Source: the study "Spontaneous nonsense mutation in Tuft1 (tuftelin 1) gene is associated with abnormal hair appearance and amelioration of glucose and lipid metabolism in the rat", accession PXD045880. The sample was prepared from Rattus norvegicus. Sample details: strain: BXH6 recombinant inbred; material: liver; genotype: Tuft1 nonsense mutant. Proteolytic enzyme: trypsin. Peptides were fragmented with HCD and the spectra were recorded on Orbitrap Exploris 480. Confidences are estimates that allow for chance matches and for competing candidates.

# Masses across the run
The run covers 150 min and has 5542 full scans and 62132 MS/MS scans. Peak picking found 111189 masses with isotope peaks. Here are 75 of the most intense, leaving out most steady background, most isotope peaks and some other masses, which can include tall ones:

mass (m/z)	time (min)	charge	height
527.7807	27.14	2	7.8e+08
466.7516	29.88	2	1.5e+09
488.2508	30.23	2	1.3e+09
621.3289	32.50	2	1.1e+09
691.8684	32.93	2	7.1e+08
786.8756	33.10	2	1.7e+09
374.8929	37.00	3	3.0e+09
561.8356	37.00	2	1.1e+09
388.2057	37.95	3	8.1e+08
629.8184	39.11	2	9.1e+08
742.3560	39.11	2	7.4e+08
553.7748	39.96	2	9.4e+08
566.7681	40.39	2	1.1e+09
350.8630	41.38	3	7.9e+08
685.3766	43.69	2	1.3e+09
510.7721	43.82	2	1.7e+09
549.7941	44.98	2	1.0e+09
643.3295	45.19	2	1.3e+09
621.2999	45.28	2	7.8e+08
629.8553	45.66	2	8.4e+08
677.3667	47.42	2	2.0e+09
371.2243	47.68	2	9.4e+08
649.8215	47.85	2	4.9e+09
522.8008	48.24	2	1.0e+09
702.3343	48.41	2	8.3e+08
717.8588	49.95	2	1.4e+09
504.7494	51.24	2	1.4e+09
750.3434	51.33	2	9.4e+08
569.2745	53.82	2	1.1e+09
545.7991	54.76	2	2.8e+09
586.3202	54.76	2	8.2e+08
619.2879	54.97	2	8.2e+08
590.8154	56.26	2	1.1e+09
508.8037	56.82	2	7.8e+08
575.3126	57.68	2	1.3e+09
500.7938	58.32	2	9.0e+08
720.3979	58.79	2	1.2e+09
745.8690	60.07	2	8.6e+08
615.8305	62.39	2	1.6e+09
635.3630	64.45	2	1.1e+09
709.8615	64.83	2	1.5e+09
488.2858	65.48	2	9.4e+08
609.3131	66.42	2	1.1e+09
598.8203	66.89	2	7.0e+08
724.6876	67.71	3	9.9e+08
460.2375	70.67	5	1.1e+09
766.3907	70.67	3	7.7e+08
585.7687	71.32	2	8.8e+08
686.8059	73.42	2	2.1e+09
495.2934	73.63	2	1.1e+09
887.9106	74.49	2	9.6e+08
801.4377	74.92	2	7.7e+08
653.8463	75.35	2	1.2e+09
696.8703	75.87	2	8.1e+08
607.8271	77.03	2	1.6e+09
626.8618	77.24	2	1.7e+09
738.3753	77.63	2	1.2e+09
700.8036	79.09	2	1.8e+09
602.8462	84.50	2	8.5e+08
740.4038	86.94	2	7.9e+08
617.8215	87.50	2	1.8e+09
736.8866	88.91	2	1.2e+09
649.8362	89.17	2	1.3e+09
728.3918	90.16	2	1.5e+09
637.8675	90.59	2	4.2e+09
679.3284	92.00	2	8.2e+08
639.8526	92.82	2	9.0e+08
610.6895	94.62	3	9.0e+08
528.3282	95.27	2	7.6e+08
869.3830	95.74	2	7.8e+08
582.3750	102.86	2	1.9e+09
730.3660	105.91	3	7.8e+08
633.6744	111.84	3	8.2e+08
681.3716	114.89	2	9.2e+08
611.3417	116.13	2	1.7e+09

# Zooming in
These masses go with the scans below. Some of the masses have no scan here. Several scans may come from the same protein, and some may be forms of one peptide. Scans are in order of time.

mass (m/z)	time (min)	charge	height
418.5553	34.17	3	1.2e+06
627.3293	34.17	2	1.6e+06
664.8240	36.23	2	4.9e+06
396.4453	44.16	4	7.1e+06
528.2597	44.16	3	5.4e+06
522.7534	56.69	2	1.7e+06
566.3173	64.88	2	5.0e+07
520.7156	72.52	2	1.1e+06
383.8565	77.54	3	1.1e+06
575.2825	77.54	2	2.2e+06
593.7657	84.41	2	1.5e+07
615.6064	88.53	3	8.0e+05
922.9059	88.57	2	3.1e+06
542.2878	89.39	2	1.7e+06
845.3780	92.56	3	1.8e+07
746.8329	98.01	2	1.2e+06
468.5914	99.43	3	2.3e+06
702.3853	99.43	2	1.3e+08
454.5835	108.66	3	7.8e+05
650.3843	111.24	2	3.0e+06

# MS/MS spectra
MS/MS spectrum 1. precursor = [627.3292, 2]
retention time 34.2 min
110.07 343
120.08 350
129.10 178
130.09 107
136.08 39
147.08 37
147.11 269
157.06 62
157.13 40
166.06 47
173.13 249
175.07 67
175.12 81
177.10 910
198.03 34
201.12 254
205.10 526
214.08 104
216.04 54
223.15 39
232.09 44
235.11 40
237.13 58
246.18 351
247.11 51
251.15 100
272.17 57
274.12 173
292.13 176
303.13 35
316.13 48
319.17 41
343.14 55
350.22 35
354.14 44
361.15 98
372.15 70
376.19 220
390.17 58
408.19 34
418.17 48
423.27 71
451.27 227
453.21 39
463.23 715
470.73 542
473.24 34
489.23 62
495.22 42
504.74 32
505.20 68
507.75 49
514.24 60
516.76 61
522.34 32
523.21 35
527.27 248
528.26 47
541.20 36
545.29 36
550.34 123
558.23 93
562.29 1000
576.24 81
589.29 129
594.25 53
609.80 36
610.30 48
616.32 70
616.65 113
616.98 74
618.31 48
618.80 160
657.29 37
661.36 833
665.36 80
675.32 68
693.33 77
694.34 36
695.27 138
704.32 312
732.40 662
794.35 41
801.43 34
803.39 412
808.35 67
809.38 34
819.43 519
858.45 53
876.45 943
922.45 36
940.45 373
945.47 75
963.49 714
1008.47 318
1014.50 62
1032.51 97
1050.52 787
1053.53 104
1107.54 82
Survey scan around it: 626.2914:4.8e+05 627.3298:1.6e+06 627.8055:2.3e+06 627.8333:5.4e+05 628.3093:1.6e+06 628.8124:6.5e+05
Potential peptides:
1. SIIHVDGGNDVK: firm
Protein: Poly [ADP-ribose] polymerase (Parp14, F1LZ05)
Annotated peaks: 110.07 -> immonium H | 129.10 -> y1-H2O | 130.09 -> y1-NH3 | 147.11 -> y1 | 173.13 -> a2 | 201.12 -> b2 | 246.18 -> y2 | 350.22 -> internal IHV | 423.27 -> a4 | 451.27 -> b4 | 470.73 -> y9++ | 504.74 -> b10++ | 522.34 -> a5 | 527.27 -> y10++ | 550.34 -> b5 | 589.29 -> y6 | 665.36 -> b6 | 704.32 -> y7 | 803.39 -> y8 | 922.45 -> y9-H2O | 940.45 -> y9 | 1008.47 -> b10 | 1053.53 -> y10 | 1107.54 -> b11

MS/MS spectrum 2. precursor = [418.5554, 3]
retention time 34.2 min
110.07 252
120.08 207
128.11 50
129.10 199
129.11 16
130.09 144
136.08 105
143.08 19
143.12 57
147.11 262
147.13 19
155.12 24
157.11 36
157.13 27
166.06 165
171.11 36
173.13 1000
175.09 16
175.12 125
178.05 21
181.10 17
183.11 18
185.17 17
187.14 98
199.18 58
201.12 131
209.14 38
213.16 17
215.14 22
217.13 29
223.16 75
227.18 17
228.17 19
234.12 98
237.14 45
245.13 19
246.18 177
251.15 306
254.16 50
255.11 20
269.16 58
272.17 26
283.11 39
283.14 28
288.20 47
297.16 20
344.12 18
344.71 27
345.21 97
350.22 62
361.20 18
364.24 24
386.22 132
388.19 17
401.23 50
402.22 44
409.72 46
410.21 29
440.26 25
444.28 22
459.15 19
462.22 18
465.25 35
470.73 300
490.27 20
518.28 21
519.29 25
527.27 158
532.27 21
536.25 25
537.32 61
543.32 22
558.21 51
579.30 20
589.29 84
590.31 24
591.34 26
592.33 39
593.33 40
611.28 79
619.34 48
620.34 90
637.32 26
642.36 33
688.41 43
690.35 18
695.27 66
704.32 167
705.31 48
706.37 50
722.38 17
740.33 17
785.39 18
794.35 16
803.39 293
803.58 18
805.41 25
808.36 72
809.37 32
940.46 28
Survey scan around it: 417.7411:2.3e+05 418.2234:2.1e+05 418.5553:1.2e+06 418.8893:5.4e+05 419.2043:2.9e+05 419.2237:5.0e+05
The same neutral mass as scan 1, at another charge and at about the same time. The peaks in common include that scan's b2, y1, y2, y6, y7, y8, y9++ and y10++.
Potential peptides:
1. SIIHVDGGNDVK: firm
Protein: Poly [ADP-ribose] polymerase (Parp14, F1LZ05)
Annotated peaks: 110.07 -> immonium H | 129.10 -> y1-H2O | 130.09 -> y1-NH3 | 147.11 -> y1 | 173.13 -> a2 | 183.11 -> b2-H2O | 199.18 -> internal II-CO | 201.12 -> b2 | 209.14 -> internal HV-CO | 223.16 -> internal IH-CO | 227.18 -> internal II | 228.17 -> y2-H2O | 237.14 -> internal HV | 246.18 -> y2 | 251.15 -> internal IH | 344.12 -> internal DGGN | 350.22 -> internal IHV | 361.20 -> y3 | 364.24 -> internal IIH | 465.25 -> internal IHVD | 470.73 -> y9++ | 527.27 -> y10++ | 532.27 -> y5 | 589.29 -> y6 | 704.32 -> y7 | 722.38 -> b7 | 803.39 -> y8

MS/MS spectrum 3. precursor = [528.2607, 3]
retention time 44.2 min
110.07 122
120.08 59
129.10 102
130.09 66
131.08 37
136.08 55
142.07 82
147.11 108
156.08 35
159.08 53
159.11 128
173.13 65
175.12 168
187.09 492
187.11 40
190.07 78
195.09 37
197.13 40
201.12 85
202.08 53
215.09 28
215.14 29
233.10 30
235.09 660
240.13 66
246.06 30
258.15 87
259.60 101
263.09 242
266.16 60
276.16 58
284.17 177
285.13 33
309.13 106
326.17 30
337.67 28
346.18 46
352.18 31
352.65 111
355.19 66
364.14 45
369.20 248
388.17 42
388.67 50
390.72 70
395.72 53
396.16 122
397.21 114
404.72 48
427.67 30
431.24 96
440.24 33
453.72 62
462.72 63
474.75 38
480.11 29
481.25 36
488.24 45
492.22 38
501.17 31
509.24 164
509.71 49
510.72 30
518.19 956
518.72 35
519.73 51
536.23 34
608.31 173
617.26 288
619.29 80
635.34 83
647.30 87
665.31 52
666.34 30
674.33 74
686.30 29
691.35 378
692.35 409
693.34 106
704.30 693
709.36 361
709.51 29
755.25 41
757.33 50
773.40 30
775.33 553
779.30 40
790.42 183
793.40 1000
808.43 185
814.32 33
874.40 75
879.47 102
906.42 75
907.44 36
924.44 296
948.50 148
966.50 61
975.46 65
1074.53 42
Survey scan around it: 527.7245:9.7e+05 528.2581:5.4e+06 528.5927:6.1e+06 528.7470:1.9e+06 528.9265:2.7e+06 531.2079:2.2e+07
Potential peptides:
1. NSGHIVTVASVC(+45.99)GHR: firm
Protein: 17-beta-hydroxysteroid dehydrogenase 13 (Hsd17b13, Q5M875)
Annotated peaks: 110.07 -> immonium H | 131.08 -> internal AS-CO | 159.08 -> internal AS | 159.11 -> internal SV-CO | 173.13 -> internal VT-CO | 175.12 -> y1 | 187.11 -> internal SV | 190.07 -> b4-NH3++ | 195.09 -> internal GH | 201.12 -> internal VT | 202.08 -> b2 | 240.13 -> internal VAS-H2O | 258.15 -> internal VAS | 259.60 -> y4++ | 309.13 -> y5++ | 346.18 -> b7-H2O++ | 352.18 -> y3-NH3 | 352.65 -> y6++ | 355.19 -> b7++ | 369.20 -> y3 | 388.17 -> y7++ | 395.72 -> b8-H2O++ | 396.16 -> b4 | 404.72 -> b8++ | 440.24 -> b9++ | 474.75 -> b10-H2O++ | 481.25 -> a5 | 488.24 -> y9++ | 492.22 -> b5-NH3 | 501.17 -> y4-NH3 | 509.24 -> b5 | 518.19 -> y4 | 608.31 -> b6 | 617.26 -> y5 | 691.35 -> y13++ | 704.30 -> y6 | 709.36 -> b7 | 757.33 -> y7-H2O | 775.33 -> y7 | 790.42 -> b8-H2O | 808.43 -> b8 | 874.40 -> y8 | 879.47 -> b9 | 948.50 -> b10-H2O | 966.50 -> b10 | 975.46 -> y9 | 1074.53 -> y10
Looks chimeric with: MMTGGFFHK/2 at m/z 528.24, with 147.11 -> y1 | 263.09 -> b2 | 284.17 -> y2 | 364.14 -> b3 | 431.24 -> y3 | 692.35 -> y6 | 793.40 -> y7 | 924.44 -> y8

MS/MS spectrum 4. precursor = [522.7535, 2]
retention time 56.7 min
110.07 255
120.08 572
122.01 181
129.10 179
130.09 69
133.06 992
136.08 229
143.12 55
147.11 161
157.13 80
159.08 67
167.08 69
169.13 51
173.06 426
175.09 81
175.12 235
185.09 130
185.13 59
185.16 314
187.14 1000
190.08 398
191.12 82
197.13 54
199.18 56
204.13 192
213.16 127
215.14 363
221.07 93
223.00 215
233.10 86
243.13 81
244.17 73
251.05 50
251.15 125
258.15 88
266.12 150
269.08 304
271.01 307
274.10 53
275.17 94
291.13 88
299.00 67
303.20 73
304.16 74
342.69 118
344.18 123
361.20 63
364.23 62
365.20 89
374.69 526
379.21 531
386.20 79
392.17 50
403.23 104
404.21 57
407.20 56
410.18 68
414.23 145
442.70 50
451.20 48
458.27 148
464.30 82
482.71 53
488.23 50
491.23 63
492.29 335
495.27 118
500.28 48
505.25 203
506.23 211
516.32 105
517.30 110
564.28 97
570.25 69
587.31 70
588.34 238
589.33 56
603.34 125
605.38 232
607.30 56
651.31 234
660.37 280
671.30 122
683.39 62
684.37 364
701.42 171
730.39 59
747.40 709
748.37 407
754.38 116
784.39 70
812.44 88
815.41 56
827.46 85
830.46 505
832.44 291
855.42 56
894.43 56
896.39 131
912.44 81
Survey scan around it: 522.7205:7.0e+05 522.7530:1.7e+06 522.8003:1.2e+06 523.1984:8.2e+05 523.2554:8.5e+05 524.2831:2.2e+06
Potential peptides:
1. LQHC(+45.99)LQEK: speculative
Protein: Ankyrin repeat domain containing 50 (Ankrd50, F1LWB9), if the peptide is right
Annotated peaks: 110.07 -> immonium H | 129.10 -> y1-H2O | 130.09 -> y1-NH3 | 147.11 -> y1 | 258.15 -> y2-H2O | 361.20 -> b3-H2O | 379.21 -> b3 | 386.20 -> y3-H2O | 404.21 -> y3 | 500.28 -> y4-NH3 | 517.30 -> y4
Looks chimeric with: C(+45.99)C(+45.99)SGSLVER/2 at m/z 523.20, with 175.12 -> y1 | 299.00 -> b2 | 304.16 -> y2 | 516.32 -> y4 | 603.34 -> y5 | 660.37 -> y6 | 747.40 -> y7 | 896.39 -> y8

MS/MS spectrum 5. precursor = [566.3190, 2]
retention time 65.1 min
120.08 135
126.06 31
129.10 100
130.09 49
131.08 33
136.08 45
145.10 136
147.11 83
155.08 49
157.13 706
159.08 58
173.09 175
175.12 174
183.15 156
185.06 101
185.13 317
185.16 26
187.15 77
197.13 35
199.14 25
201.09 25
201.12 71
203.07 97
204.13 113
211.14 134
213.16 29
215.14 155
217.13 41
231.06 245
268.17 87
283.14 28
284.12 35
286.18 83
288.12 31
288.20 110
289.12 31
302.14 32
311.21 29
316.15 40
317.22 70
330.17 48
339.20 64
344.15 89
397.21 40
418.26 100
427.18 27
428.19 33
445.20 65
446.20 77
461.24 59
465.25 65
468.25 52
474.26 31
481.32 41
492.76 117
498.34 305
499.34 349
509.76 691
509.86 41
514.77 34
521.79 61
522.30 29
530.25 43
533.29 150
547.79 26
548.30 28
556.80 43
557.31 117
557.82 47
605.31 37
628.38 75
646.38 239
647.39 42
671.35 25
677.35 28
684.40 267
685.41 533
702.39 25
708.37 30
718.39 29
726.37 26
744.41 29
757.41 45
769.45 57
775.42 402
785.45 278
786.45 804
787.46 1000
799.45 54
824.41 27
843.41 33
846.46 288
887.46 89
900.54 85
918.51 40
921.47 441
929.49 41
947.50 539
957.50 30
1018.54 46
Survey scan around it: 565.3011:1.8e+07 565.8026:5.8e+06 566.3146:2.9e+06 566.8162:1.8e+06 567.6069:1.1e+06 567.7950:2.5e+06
Potential peptides:
1. ALTAELDTLGK: firm
Protein: 17-beta-hydroxysteroid dehydrogenase 13 (Hsd17b13, Q5M875)
Annotated peaks: 129.10 -> y1-H2O | 130.09 -> y1-NH3 | 147.11 -> y1 | 157.13 -> a2 | 185.13 -> b2 | 204.13 -> y2 | 268.17 -> b3-H2O | 284.12 -> internal TAE-H2O | 286.18 -> b3 | 302.14 -> internal TAE | 317.22 -> y3 | 339.20 -> b4-H2O | 418.26 -> y4 | 465.25 -> y9-H2O++ | 468.25 -> b5-H2O | 474.26 -> y9++ | 521.79 -> y10-H2O++ | 533.29 -> y5 | 557.31 -> precursor-H2O++ | 646.38 -> y6 | 757.41 -> y7-H2O | 775.42 -> y7 | 846.46 -> y8 | 929.49 -> y9-H2O | 947.50 -> y9

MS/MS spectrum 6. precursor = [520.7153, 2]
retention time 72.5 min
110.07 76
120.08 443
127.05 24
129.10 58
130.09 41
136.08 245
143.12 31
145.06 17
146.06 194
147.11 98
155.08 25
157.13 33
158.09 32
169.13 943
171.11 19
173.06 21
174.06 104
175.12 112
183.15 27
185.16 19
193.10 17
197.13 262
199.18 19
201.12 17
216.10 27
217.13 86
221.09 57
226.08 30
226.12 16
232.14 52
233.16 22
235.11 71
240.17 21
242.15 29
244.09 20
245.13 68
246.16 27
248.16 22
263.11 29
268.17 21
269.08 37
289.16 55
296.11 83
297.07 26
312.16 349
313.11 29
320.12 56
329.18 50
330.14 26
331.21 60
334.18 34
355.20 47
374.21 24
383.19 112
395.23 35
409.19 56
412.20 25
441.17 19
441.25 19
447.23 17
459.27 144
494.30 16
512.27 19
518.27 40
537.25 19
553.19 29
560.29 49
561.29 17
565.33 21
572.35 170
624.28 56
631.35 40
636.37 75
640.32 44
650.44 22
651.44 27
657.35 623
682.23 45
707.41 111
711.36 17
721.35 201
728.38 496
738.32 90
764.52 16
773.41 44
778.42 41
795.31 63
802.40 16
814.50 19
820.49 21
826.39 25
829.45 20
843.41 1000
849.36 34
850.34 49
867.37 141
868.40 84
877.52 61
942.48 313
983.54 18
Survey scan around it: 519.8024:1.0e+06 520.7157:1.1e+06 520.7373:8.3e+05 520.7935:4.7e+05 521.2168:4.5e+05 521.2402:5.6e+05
Potential peptides:
1. (+42.01)-MENSQLC(+45.99)K: good
Protein: Heterogeneous nuclear ribonucleoprotein A0 (Hnrnpa0, A0ABK0LU98)
Annotated peaks: 129.10 -> y1-H2O | 130.09 -> y1-NH3 | 146.06 -> a1 | 147.11 -> y1 | 174.06 -> b1 | 296.11 -> y2 | 409.19 -> y3 | 537.25 -> y4 | 624.28 -> y5 | 738.32 -> y6 | 849.36 -> y7-H2O | 850.34 -> y7-NH3 | 867.37 -> y7
Looks chimeric with: GDFC(+45.99)IQVGR/2 at m/z 520.74, with 173.06 -> b2 | 175.12 -> y1 | 232.14 -> y2 | 320.12 -> b3 | 331.21 -> y3 | 459.27 -> y4 | 572.35 -> y5 | 721.35 -> y6

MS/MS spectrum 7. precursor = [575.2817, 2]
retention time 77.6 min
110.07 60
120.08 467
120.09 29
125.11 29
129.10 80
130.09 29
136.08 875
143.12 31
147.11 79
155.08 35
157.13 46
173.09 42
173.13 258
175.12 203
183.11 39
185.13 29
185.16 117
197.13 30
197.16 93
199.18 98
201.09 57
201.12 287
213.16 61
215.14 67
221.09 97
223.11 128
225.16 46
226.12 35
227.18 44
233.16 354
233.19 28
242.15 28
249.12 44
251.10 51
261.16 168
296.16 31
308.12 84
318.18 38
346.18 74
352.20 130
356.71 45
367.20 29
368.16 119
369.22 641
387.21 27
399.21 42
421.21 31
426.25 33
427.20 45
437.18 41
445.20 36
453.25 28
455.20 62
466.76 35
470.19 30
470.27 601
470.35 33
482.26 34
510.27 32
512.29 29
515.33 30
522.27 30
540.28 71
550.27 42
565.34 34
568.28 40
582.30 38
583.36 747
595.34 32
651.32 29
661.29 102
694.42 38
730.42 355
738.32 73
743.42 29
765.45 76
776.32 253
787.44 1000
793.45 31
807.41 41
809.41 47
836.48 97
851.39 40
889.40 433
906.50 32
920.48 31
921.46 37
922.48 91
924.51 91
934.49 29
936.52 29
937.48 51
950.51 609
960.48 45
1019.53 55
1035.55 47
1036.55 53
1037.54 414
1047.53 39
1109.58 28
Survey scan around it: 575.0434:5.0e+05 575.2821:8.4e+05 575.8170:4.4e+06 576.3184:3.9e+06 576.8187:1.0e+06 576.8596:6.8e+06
Potential peptides:
1. FIIDC(+45.99)ISHR: firm
Protein: Poly [ADP-ribose] polymerase (Parp14, F1LZ05)
Annotated peaks: 110.07 -> immonium H | 120.08 -> immonium F | 175.12 -> y1 | 233.16 -> a2 | 261.16 -> b2 | 399.21 -> y3 | 445.20 -> y7++ | 512.29 -> y4 | 661.29 -> y5 | 776.32 -> y6 | 889.40 -> y7
Looks chimeric with: LSYGFLTPPR/2 at m/z 575.82, with 201.12 -> b2 | 369.22 -> y3 | 421.21 -> b4 | 470.27 -> y4 | 568.28 -> b5 | 583.36 -> y5 | 730.42 -> y6 | 787.44 -> y7 | 950.51 -> y8 | 1037.54 -> y9

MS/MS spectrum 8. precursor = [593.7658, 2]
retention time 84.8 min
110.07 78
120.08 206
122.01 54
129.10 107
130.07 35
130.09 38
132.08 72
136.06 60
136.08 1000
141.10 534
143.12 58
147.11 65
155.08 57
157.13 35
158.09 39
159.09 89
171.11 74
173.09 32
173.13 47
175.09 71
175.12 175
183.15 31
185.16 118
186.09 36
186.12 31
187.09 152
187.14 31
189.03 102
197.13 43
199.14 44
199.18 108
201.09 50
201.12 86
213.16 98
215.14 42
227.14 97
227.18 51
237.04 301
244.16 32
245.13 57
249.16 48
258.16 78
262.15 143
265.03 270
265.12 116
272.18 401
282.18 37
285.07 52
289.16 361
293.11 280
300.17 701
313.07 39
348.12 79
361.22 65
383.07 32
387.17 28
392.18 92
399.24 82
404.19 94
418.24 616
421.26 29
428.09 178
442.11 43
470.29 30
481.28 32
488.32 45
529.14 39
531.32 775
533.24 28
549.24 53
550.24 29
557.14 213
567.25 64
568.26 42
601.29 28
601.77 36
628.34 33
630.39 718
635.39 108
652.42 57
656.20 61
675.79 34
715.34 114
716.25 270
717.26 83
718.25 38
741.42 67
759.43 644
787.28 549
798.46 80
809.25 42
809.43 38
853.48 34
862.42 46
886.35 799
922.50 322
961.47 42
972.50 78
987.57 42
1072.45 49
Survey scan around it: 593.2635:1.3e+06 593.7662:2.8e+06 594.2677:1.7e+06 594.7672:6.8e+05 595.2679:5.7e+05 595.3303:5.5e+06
Potential peptides:
1. DC(+45.99)YEVLGVSR: firm
Protein: DnaJ homolog subfamily C member 25 (Dnajc25, Q5BJW9)
Annotated peaks: 136.08 -> immonium Y | 143.12 -> internal LG-CO | 158.09 -> y1-NH3 | 171.11 -> internal LG | 175.12 -> y1 | 185.16 -> internal VL-CO | 213.16 -> internal VL | 237.04 -> a2 | 245.13 -> y2-NH3 | 262.15 -> y2 | 265.03 -> b2 | 265.12 -> internal YE-CO | 285.07 -> internal C(+45.99)Y-CO | 293.11 -> internal YE | 313.07 -> internal C(+45.99)Y | 361.22 -> y3 | 392.18 -> internal YEV | 418.24 -> y4 | 428.09 -> b3 | 442.11 -> internal C(+45.99)YE | 529.14 -> a4 | 531.32 -> y5 | 557.14 -> b4 | 630.39 -> y6 | 656.20 -> b5 | 741.42 -> y7-H2O | 759.43 -> y7 | 922.50 -> y8

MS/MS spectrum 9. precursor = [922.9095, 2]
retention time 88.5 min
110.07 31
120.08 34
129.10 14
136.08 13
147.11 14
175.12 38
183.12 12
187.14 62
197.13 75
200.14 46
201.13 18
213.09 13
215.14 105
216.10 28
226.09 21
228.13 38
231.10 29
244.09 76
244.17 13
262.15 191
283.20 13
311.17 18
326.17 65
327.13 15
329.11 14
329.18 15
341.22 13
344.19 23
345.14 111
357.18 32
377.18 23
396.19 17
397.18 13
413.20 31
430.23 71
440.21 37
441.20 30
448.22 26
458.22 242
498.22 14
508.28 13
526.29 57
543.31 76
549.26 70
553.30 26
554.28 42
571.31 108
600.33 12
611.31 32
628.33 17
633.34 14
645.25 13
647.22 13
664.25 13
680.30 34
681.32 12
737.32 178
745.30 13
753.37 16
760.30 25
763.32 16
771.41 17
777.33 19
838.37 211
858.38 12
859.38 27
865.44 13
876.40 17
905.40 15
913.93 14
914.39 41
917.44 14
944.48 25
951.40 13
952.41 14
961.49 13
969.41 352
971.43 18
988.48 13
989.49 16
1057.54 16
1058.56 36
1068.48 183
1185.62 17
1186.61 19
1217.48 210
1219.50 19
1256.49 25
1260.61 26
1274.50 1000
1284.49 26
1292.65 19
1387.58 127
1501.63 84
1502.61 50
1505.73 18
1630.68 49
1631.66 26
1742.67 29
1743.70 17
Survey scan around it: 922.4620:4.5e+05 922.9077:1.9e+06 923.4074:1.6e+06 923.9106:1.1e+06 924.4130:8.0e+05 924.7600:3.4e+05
Potential peptides:
1. ITENIGC(+45.99)VMTGMTADSR: firm
Protein: Proteasome subunit alpha type-6 (Psma6, P60901)
Annotated peaks: 175.12 -> y1 | 187.14 -> a2 | 197.13 -> b2-H2O | 200.14 -> internal NI-CO | 215.14 -> b2 | 216.10 -> internal EN-CO | 228.13 -> internal NI | 244.09 -> internal EN | 262.15 -> y2 | 326.17 -> b3-H2O | 327.13 -> internal TEN-H2O | 344.19 -> b3 | 345.14 -> internal TEN | 357.18 -> internal ENI | 377.18 -> y3 | 430.23 -> a4 | 440.21 -> b4-H2O | 441.20 -> b4-NH3 | 448.22 -> y4 | 458.22 -> b4 | 543.31 -> a5 | 549.26 -> y5 | 553.30 -> b5-H2O | 554.28 -> b5-NH3 | 571.31 -> b5 | 600.33 -> a6 | 611.31 -> b6-NH3 | 628.33 -> b6 | 680.30 -> y6 | 737.32 -> y7 | 760.30 -> b7-NH3 | 777.33 -> b7 | 838.37 -> y8 | 858.38 -> b8-H2O | 876.40 -> b8 | 914.39 -> precursor-NH3++ | 951.40 -> y9-H2O | 952.41 -> y9-H2O M+1 | 969.41 -> y9 | 1068.48 -> y10 | 1217.48 -> y11 | 1256.49 -> y12-H2O | 1274.50 -> y12 | 1387.58 -> y13 | 1501.63 -> y14 | 1630.68 -> y15

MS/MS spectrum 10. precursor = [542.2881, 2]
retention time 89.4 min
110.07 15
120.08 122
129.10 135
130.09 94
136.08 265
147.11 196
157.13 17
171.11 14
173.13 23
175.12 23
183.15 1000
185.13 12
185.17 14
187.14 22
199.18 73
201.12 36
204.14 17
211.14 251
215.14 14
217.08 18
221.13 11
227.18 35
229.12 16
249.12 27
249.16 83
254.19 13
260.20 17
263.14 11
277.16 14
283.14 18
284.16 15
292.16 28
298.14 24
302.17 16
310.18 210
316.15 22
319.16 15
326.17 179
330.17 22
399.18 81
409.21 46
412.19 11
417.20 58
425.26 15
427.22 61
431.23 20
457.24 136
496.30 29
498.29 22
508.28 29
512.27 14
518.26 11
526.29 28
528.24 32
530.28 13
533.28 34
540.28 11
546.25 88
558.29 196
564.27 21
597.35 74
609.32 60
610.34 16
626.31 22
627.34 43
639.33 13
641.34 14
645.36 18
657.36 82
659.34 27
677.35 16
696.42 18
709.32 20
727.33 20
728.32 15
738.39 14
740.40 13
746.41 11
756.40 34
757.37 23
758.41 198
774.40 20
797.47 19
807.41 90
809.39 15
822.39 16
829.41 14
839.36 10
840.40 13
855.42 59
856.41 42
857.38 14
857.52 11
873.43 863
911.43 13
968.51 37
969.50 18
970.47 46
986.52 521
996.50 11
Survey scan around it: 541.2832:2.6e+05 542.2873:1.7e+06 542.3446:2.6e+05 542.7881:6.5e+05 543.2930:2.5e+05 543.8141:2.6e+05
Potential peptides:
1. LYGC(+45.99)IVELK: good
Protein: Poly [ADP-ribose] polymerase (Parp14, F1LZ05)
Annotated peaks: 129.10 -> y1-H2O | 130.09 -> y1-NH3 | 136.08 -> immonium Y | 147.11 -> y1 | 249.16 -> a2 | 260.20 -> y2 | 277.16 -> b2 | 807.41 -> y7 | 970.47 -> y8

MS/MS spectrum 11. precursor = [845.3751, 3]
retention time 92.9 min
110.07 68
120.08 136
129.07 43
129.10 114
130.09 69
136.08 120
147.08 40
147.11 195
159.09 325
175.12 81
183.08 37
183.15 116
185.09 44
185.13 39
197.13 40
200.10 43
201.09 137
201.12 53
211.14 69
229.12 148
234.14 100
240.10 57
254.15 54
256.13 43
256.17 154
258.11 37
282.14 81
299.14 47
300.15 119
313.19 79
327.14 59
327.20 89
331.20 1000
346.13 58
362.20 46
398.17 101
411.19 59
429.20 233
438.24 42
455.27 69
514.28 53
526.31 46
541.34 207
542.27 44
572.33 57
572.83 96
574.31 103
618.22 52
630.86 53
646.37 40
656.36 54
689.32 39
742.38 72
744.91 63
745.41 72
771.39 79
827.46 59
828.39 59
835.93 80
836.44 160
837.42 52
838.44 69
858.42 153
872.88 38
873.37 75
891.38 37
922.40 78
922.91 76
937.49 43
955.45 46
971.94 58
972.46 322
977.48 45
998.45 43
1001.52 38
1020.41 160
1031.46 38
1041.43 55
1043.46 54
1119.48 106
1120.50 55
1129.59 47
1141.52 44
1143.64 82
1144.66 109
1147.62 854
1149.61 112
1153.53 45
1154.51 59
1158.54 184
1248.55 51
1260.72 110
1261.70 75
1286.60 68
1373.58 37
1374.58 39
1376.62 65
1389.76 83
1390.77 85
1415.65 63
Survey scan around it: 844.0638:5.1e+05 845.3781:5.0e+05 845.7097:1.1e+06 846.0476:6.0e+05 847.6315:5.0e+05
Potential peptides:
1. AALAQATDC(+45.99)EVEQWNSDDPIPSK: firm
Protein: RCG54768, isoform CRA_b (rCG_54768, A6IJ79)
Annotated peaks: 129.10 -> y1-H2O | 130.09 -> y1-NH3 | 147.11 -> y1 | 159.09 -> immonium W | 234.14 -> y2 | 256.17 -> b3 | 313.19 -> y3-H2O | 327.20 -> b4 | 331.20 -> y3 | 438.24 -> b5-NH3 | 455.27 -> b5 | 526.31 -> b6 | 541.34 -> y5 | 656.36 -> y6 | 742.38 -> b8 | 771.39 -> y7 | 858.42 -> y8 | 873.37 -> b9-H2O | 891.38 -> b9 | 955.45 -> y9-NH3 | 972.46 -> y9 | 1020.41 -> b10 | 1119.48 -> b11 | 1141.52 -> y10-NH3 | 1158.54 -> y10 | 1286.60 -> y11 | 1415.65 -> y12

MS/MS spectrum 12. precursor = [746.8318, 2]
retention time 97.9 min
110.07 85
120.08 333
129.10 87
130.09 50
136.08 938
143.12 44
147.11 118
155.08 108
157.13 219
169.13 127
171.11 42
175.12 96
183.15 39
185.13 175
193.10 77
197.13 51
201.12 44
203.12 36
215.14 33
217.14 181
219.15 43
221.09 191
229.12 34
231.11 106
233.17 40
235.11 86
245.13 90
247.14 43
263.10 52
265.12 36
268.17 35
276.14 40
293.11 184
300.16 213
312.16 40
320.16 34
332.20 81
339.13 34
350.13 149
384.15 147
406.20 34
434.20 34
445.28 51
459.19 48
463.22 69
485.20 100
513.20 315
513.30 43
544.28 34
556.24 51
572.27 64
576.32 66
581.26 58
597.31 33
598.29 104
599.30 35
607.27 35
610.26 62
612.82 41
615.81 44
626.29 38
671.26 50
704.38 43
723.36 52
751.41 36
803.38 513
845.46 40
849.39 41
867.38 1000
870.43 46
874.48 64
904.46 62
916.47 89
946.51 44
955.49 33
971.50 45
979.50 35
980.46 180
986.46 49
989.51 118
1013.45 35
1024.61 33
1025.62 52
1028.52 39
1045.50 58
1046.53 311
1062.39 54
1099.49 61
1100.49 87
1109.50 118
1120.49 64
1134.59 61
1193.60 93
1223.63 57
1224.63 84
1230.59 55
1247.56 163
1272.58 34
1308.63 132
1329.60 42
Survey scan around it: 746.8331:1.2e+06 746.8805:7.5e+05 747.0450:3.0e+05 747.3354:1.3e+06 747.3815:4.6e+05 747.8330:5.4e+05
Potential peptides:
1. YGYEIPVDM(+15.99)LC(+45.99)K: firm
Protein: Proteasome subunit alpha type-6 (Psma6, P60901)
Annotated peaks: 129.10 -> y1-H2O | 130.09 -> y1-NH3 | 136.08 -> immonium Y | 147.11 -> y1 | 193.10 -> a2 | 221.09 -> b2 | 312.16 -> internal PVD | 350.13 -> internal GYE | 384.15 -> b3 | 406.20 -> internal YEI | 434.20 -> y7++ | 459.19 -> internal PVDM(+15.99) | 463.22 -> internal GYEI | 485.20 -> a4 | 513.20 -> b4 | 556.24 -> y4 | 572.27 -> internal PVDM(+15.99)L | 598.29 -> a5 | 626.29 -> b5 | 671.26 -> y5 | 803.38 -> y7-CH4SO | 867.38 -> y7 | 916.47 -> y8-CH4SO | 980.46 -> y8 | 1045.50 -> y9-CH4SO | 1109.50 -> y9 | 1272.58 -> y10 | 1329.60 -> y11

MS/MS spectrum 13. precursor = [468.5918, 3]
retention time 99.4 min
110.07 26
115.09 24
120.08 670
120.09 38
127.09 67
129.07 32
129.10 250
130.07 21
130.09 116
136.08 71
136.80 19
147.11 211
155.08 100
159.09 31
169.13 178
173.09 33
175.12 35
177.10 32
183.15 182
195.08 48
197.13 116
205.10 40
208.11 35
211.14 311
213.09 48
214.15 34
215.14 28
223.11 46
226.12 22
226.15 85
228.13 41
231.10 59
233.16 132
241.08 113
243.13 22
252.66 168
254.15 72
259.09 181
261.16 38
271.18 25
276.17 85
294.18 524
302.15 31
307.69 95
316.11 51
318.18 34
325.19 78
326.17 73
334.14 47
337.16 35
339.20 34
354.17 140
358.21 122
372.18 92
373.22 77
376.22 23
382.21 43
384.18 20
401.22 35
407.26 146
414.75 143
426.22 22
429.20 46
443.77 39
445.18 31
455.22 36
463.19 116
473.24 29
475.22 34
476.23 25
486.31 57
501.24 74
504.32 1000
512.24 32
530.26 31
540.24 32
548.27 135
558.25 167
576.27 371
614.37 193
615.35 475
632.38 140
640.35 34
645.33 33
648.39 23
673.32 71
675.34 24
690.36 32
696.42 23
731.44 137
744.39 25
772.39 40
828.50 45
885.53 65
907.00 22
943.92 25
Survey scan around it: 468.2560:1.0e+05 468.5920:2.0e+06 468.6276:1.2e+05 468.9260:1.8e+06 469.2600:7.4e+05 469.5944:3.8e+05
Potential peptides:
1. EEIFGPVQPLFK: firm
Protein: Aldehyde dehydrogenase X, mitochondrial (Aldh1b1, Q66HF8)
Annotated peaks: 120.08 -> immonium F | 127.09 -> internal GP-CO | 129.10 -> y1-H2O | 130.09 -> y1-NH3 | 147.11 -> y1 | 155.08 -> internal GP | 169.13 -> internal PV-CO | 177.10 -> internal FG-CO | 183.15 -> internal PL-CO | 197.13 -> internal PV | 205.10 -> internal FG | 211.14 -> internal PL | 215.14 -> internal EI-CO | 226.12 -> internal QP | 228.13 -> internal VQ | 231.10 -> a2 | 233.16 -> internal IF-CO | 241.08 -> b2-H2O | 243.13 -> internal EI | 252.66 -> y4++ | 254.15 -> internal GPV | 259.09 -> b2 | 261.16 -> internal IF | 276.17 -> y2-H2O | 294.18 -> y2 | 302.15 -> internal FGP | 325.19 -> internal PVQ | 339.20 -> internal QPL | 354.17 -> b3-H2O | 358.21 -> internal PLF | 372.18 -> b3 | 382.21 -> internal GPVQ | 401.22 -> internal FGPV | 407.26 -> y3 | 414.75 -> y7++ | 486.31 -> y4-H2O | 501.24 -> b4-H2O | 504.32 -> y4 | 548.27 -> a5 | 558.25 -> b5-H2O | 576.27 -> b5 | 615.35 -> y5-NH3 | 632.38 -> y5 | 673.32 -> b6 | 731.44 -> y6 | 772.39 -> b7 | 828.50 -> y7 | 885.53 -> y8

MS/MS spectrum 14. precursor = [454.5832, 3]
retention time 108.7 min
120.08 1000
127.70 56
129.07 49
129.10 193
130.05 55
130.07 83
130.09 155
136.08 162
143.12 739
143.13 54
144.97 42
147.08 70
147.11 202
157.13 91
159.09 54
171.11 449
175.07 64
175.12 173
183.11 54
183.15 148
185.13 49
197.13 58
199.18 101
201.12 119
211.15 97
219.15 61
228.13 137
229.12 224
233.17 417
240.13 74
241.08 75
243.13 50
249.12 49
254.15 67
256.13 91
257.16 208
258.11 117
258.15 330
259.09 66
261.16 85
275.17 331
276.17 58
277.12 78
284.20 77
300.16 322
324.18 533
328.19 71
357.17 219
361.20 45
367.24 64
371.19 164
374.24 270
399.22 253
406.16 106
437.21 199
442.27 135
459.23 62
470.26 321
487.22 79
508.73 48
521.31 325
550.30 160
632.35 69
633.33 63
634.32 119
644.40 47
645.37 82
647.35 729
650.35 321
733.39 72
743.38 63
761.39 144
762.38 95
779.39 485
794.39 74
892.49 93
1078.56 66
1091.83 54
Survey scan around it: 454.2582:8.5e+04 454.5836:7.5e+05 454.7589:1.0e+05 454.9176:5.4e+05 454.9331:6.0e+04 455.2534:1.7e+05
Potential peptides:
1. AVLDAIEEFVQK: firm
Protein: Poly [ADP-ribose] polymerase (Parp14, F1LZ05)
Annotated peaks: 120.08 -> immonium F | 129.10 -> y1-H2O | 130.09 -> y1-NH3 | 143.12 -> a2 | 147.11 -> y1 | 157.13 -> internal AI-CO | 171.11 -> b2 | 185.13 -> internal AI | 201.12 -> internal LD-CO | 228.13 -> internal VQ | 229.12 -> internal LD | 241.08 -> internal EE-H2O | 243.13 -> internal IE | 249.12 -> internal EF-CO | 257.16 -> y2-H2O | 258.15 -> y2-NH3 | 259.09 -> internal EE | 261.16 -> y4++ | 275.17 -> y2 | 277.12 -> internal EF | 284.20 -> b3 | 300.16 -> internal LDA | 328.19 -> internal VLD | 374.24 -> y3 | 399.22 -> b4 | 406.16 -> internal EEF | 442.27 -> a5 | 470.26 -> b5 | 521.31 -> y4 | 632.35 -> y5-H2O | 633.33 -> y5-NH3 | 650.35 -> y5 | 761.39 -> y6-H2O | 762.38 -> y6-NH3 | 779.39 -> y6 | 892.49 -> y7 | 1078.56 -> y9

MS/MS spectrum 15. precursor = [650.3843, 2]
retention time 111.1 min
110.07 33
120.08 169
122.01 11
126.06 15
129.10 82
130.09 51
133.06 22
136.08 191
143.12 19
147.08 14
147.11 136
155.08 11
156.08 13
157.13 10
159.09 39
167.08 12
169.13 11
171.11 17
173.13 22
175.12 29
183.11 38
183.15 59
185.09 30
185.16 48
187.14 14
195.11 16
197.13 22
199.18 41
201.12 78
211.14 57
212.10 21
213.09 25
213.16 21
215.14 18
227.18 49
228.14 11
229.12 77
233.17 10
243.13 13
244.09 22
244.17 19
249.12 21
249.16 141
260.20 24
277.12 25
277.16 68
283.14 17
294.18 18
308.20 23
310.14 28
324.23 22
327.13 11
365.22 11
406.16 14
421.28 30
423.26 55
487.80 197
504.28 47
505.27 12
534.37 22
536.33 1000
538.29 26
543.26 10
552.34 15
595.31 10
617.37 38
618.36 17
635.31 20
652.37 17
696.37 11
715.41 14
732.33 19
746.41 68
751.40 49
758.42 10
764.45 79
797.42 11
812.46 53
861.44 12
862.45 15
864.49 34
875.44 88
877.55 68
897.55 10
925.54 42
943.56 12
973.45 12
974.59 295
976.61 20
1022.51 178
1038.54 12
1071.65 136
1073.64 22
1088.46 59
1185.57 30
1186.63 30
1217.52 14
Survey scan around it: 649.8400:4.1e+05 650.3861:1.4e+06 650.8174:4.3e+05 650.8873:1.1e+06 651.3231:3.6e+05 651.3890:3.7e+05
Potential peptides:
1. IDPPLIIDYLK: firm
Protein: Poly [ADP-ribose] polymerase (Parp14, F1LZ05)
Annotated peaks: 129.10 -> y1-H2O | 130.09 -> y1-NH3 | 136.08 -> immonium Y | 147.11 -> y1 | 183.15 -> internal PL-CO | 185.09 -> internal DP-CO | 195.11 -> internal PP | 199.18 -> internal LI-CO | 201.12 -> a2 | 211.14 -> internal PL | 213.09 -> internal DP | 227.18 -> internal LI | 229.12 -> b2 | 249.16 -> internal YL-CO | 260.20 -> y2 | 277.16 -> internal YL | 308.20 -> internal PPL | 310.14 -> internal DPP | 324.23 -> internal PLI | 421.28 -> internal PPLI | 423.26 -> y3 | 487.80 -> y8++ | 534.37 -> internal PPLII | 536.33 -> y9++ | 538.29 -> y4 | 552.34 -> internal PLIID | 764.45 -> y6 | 877.55 -> y7 | 974.59 -> y8 | 1071.65 -> y9

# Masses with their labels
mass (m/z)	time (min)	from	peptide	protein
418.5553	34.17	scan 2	SIIHVDGGNDVK	Parp14
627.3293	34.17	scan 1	SIIHVDGGNDVK	Parp14
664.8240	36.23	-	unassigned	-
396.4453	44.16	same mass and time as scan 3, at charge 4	NSGHIVTVASVC(+45.99)GHR	Hsd17b13
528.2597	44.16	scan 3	NSGHIVTVASVC(+45.99)GHR	Hsd17b13
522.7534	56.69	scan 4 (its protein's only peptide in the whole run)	LQHC(+45.99)LQEK (only a guess)	Ankrd50, if the peptide is right (rests on one peptide)
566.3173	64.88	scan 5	ALTAELDTLGK	Hsd17b13
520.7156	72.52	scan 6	(+42.01)-MENSQLC(+45.99)K	Hnrnpa0
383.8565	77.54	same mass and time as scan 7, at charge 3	FIIDC(+45.99)ISHR	Parp14
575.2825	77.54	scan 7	FIIDC(+45.99)ISHR	Parp14
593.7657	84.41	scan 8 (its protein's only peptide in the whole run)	DC(+45.99)YEVLGVSR	Dnajc25 (rests on one peptide)
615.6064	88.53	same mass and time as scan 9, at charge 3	ITENIGC(+45.99)VMTGMTADSR	Psma6
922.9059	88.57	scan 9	ITENIGC(+45.99)VMTGMTADSR	Psma6
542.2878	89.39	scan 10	LYGC(+45.99)IVELK	Parp14
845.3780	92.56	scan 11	AALAQATDC(+45.99)EVEQWNSDDPIPSK	RCG54768, isoform CRA_b (A6IJ79)
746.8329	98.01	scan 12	YGYEIPVDM(+15.99)LC(+45.99)K	Psma6
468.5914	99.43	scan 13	EEIFGPVQPLFK	Aldh1b1
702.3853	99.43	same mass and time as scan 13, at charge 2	EEIFGPVQPLFK	Aldh1b1
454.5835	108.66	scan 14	AVLDAIEEFVQK	Parp14
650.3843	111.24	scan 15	IDPPLIIDYLK	Parp14

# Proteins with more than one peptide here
- Scans 1, 2, 7, 10, 14 and 15: 5 peptides of Poly [ADP-ribose] polymerase (Parp14, F1LZ05). These scans cover residues 200-208, 670-680, 760-768, 1283-1294 and 1332-1343 of its 1787 residues.
- Scans 3 and 5: 2 peptides of 17-beta-hydroxysteroid dehydrogenase 13 (Hsd17b13, Q5M875). These scans cover residues 163-177 and 198-208 of its 300 residues.
- Scans 9 and 12: 2 peptides of Proteasome subunit alpha type-6 (Psma6, P60901). These scans cover residues 72-88 and 105-116 of its 246 residues.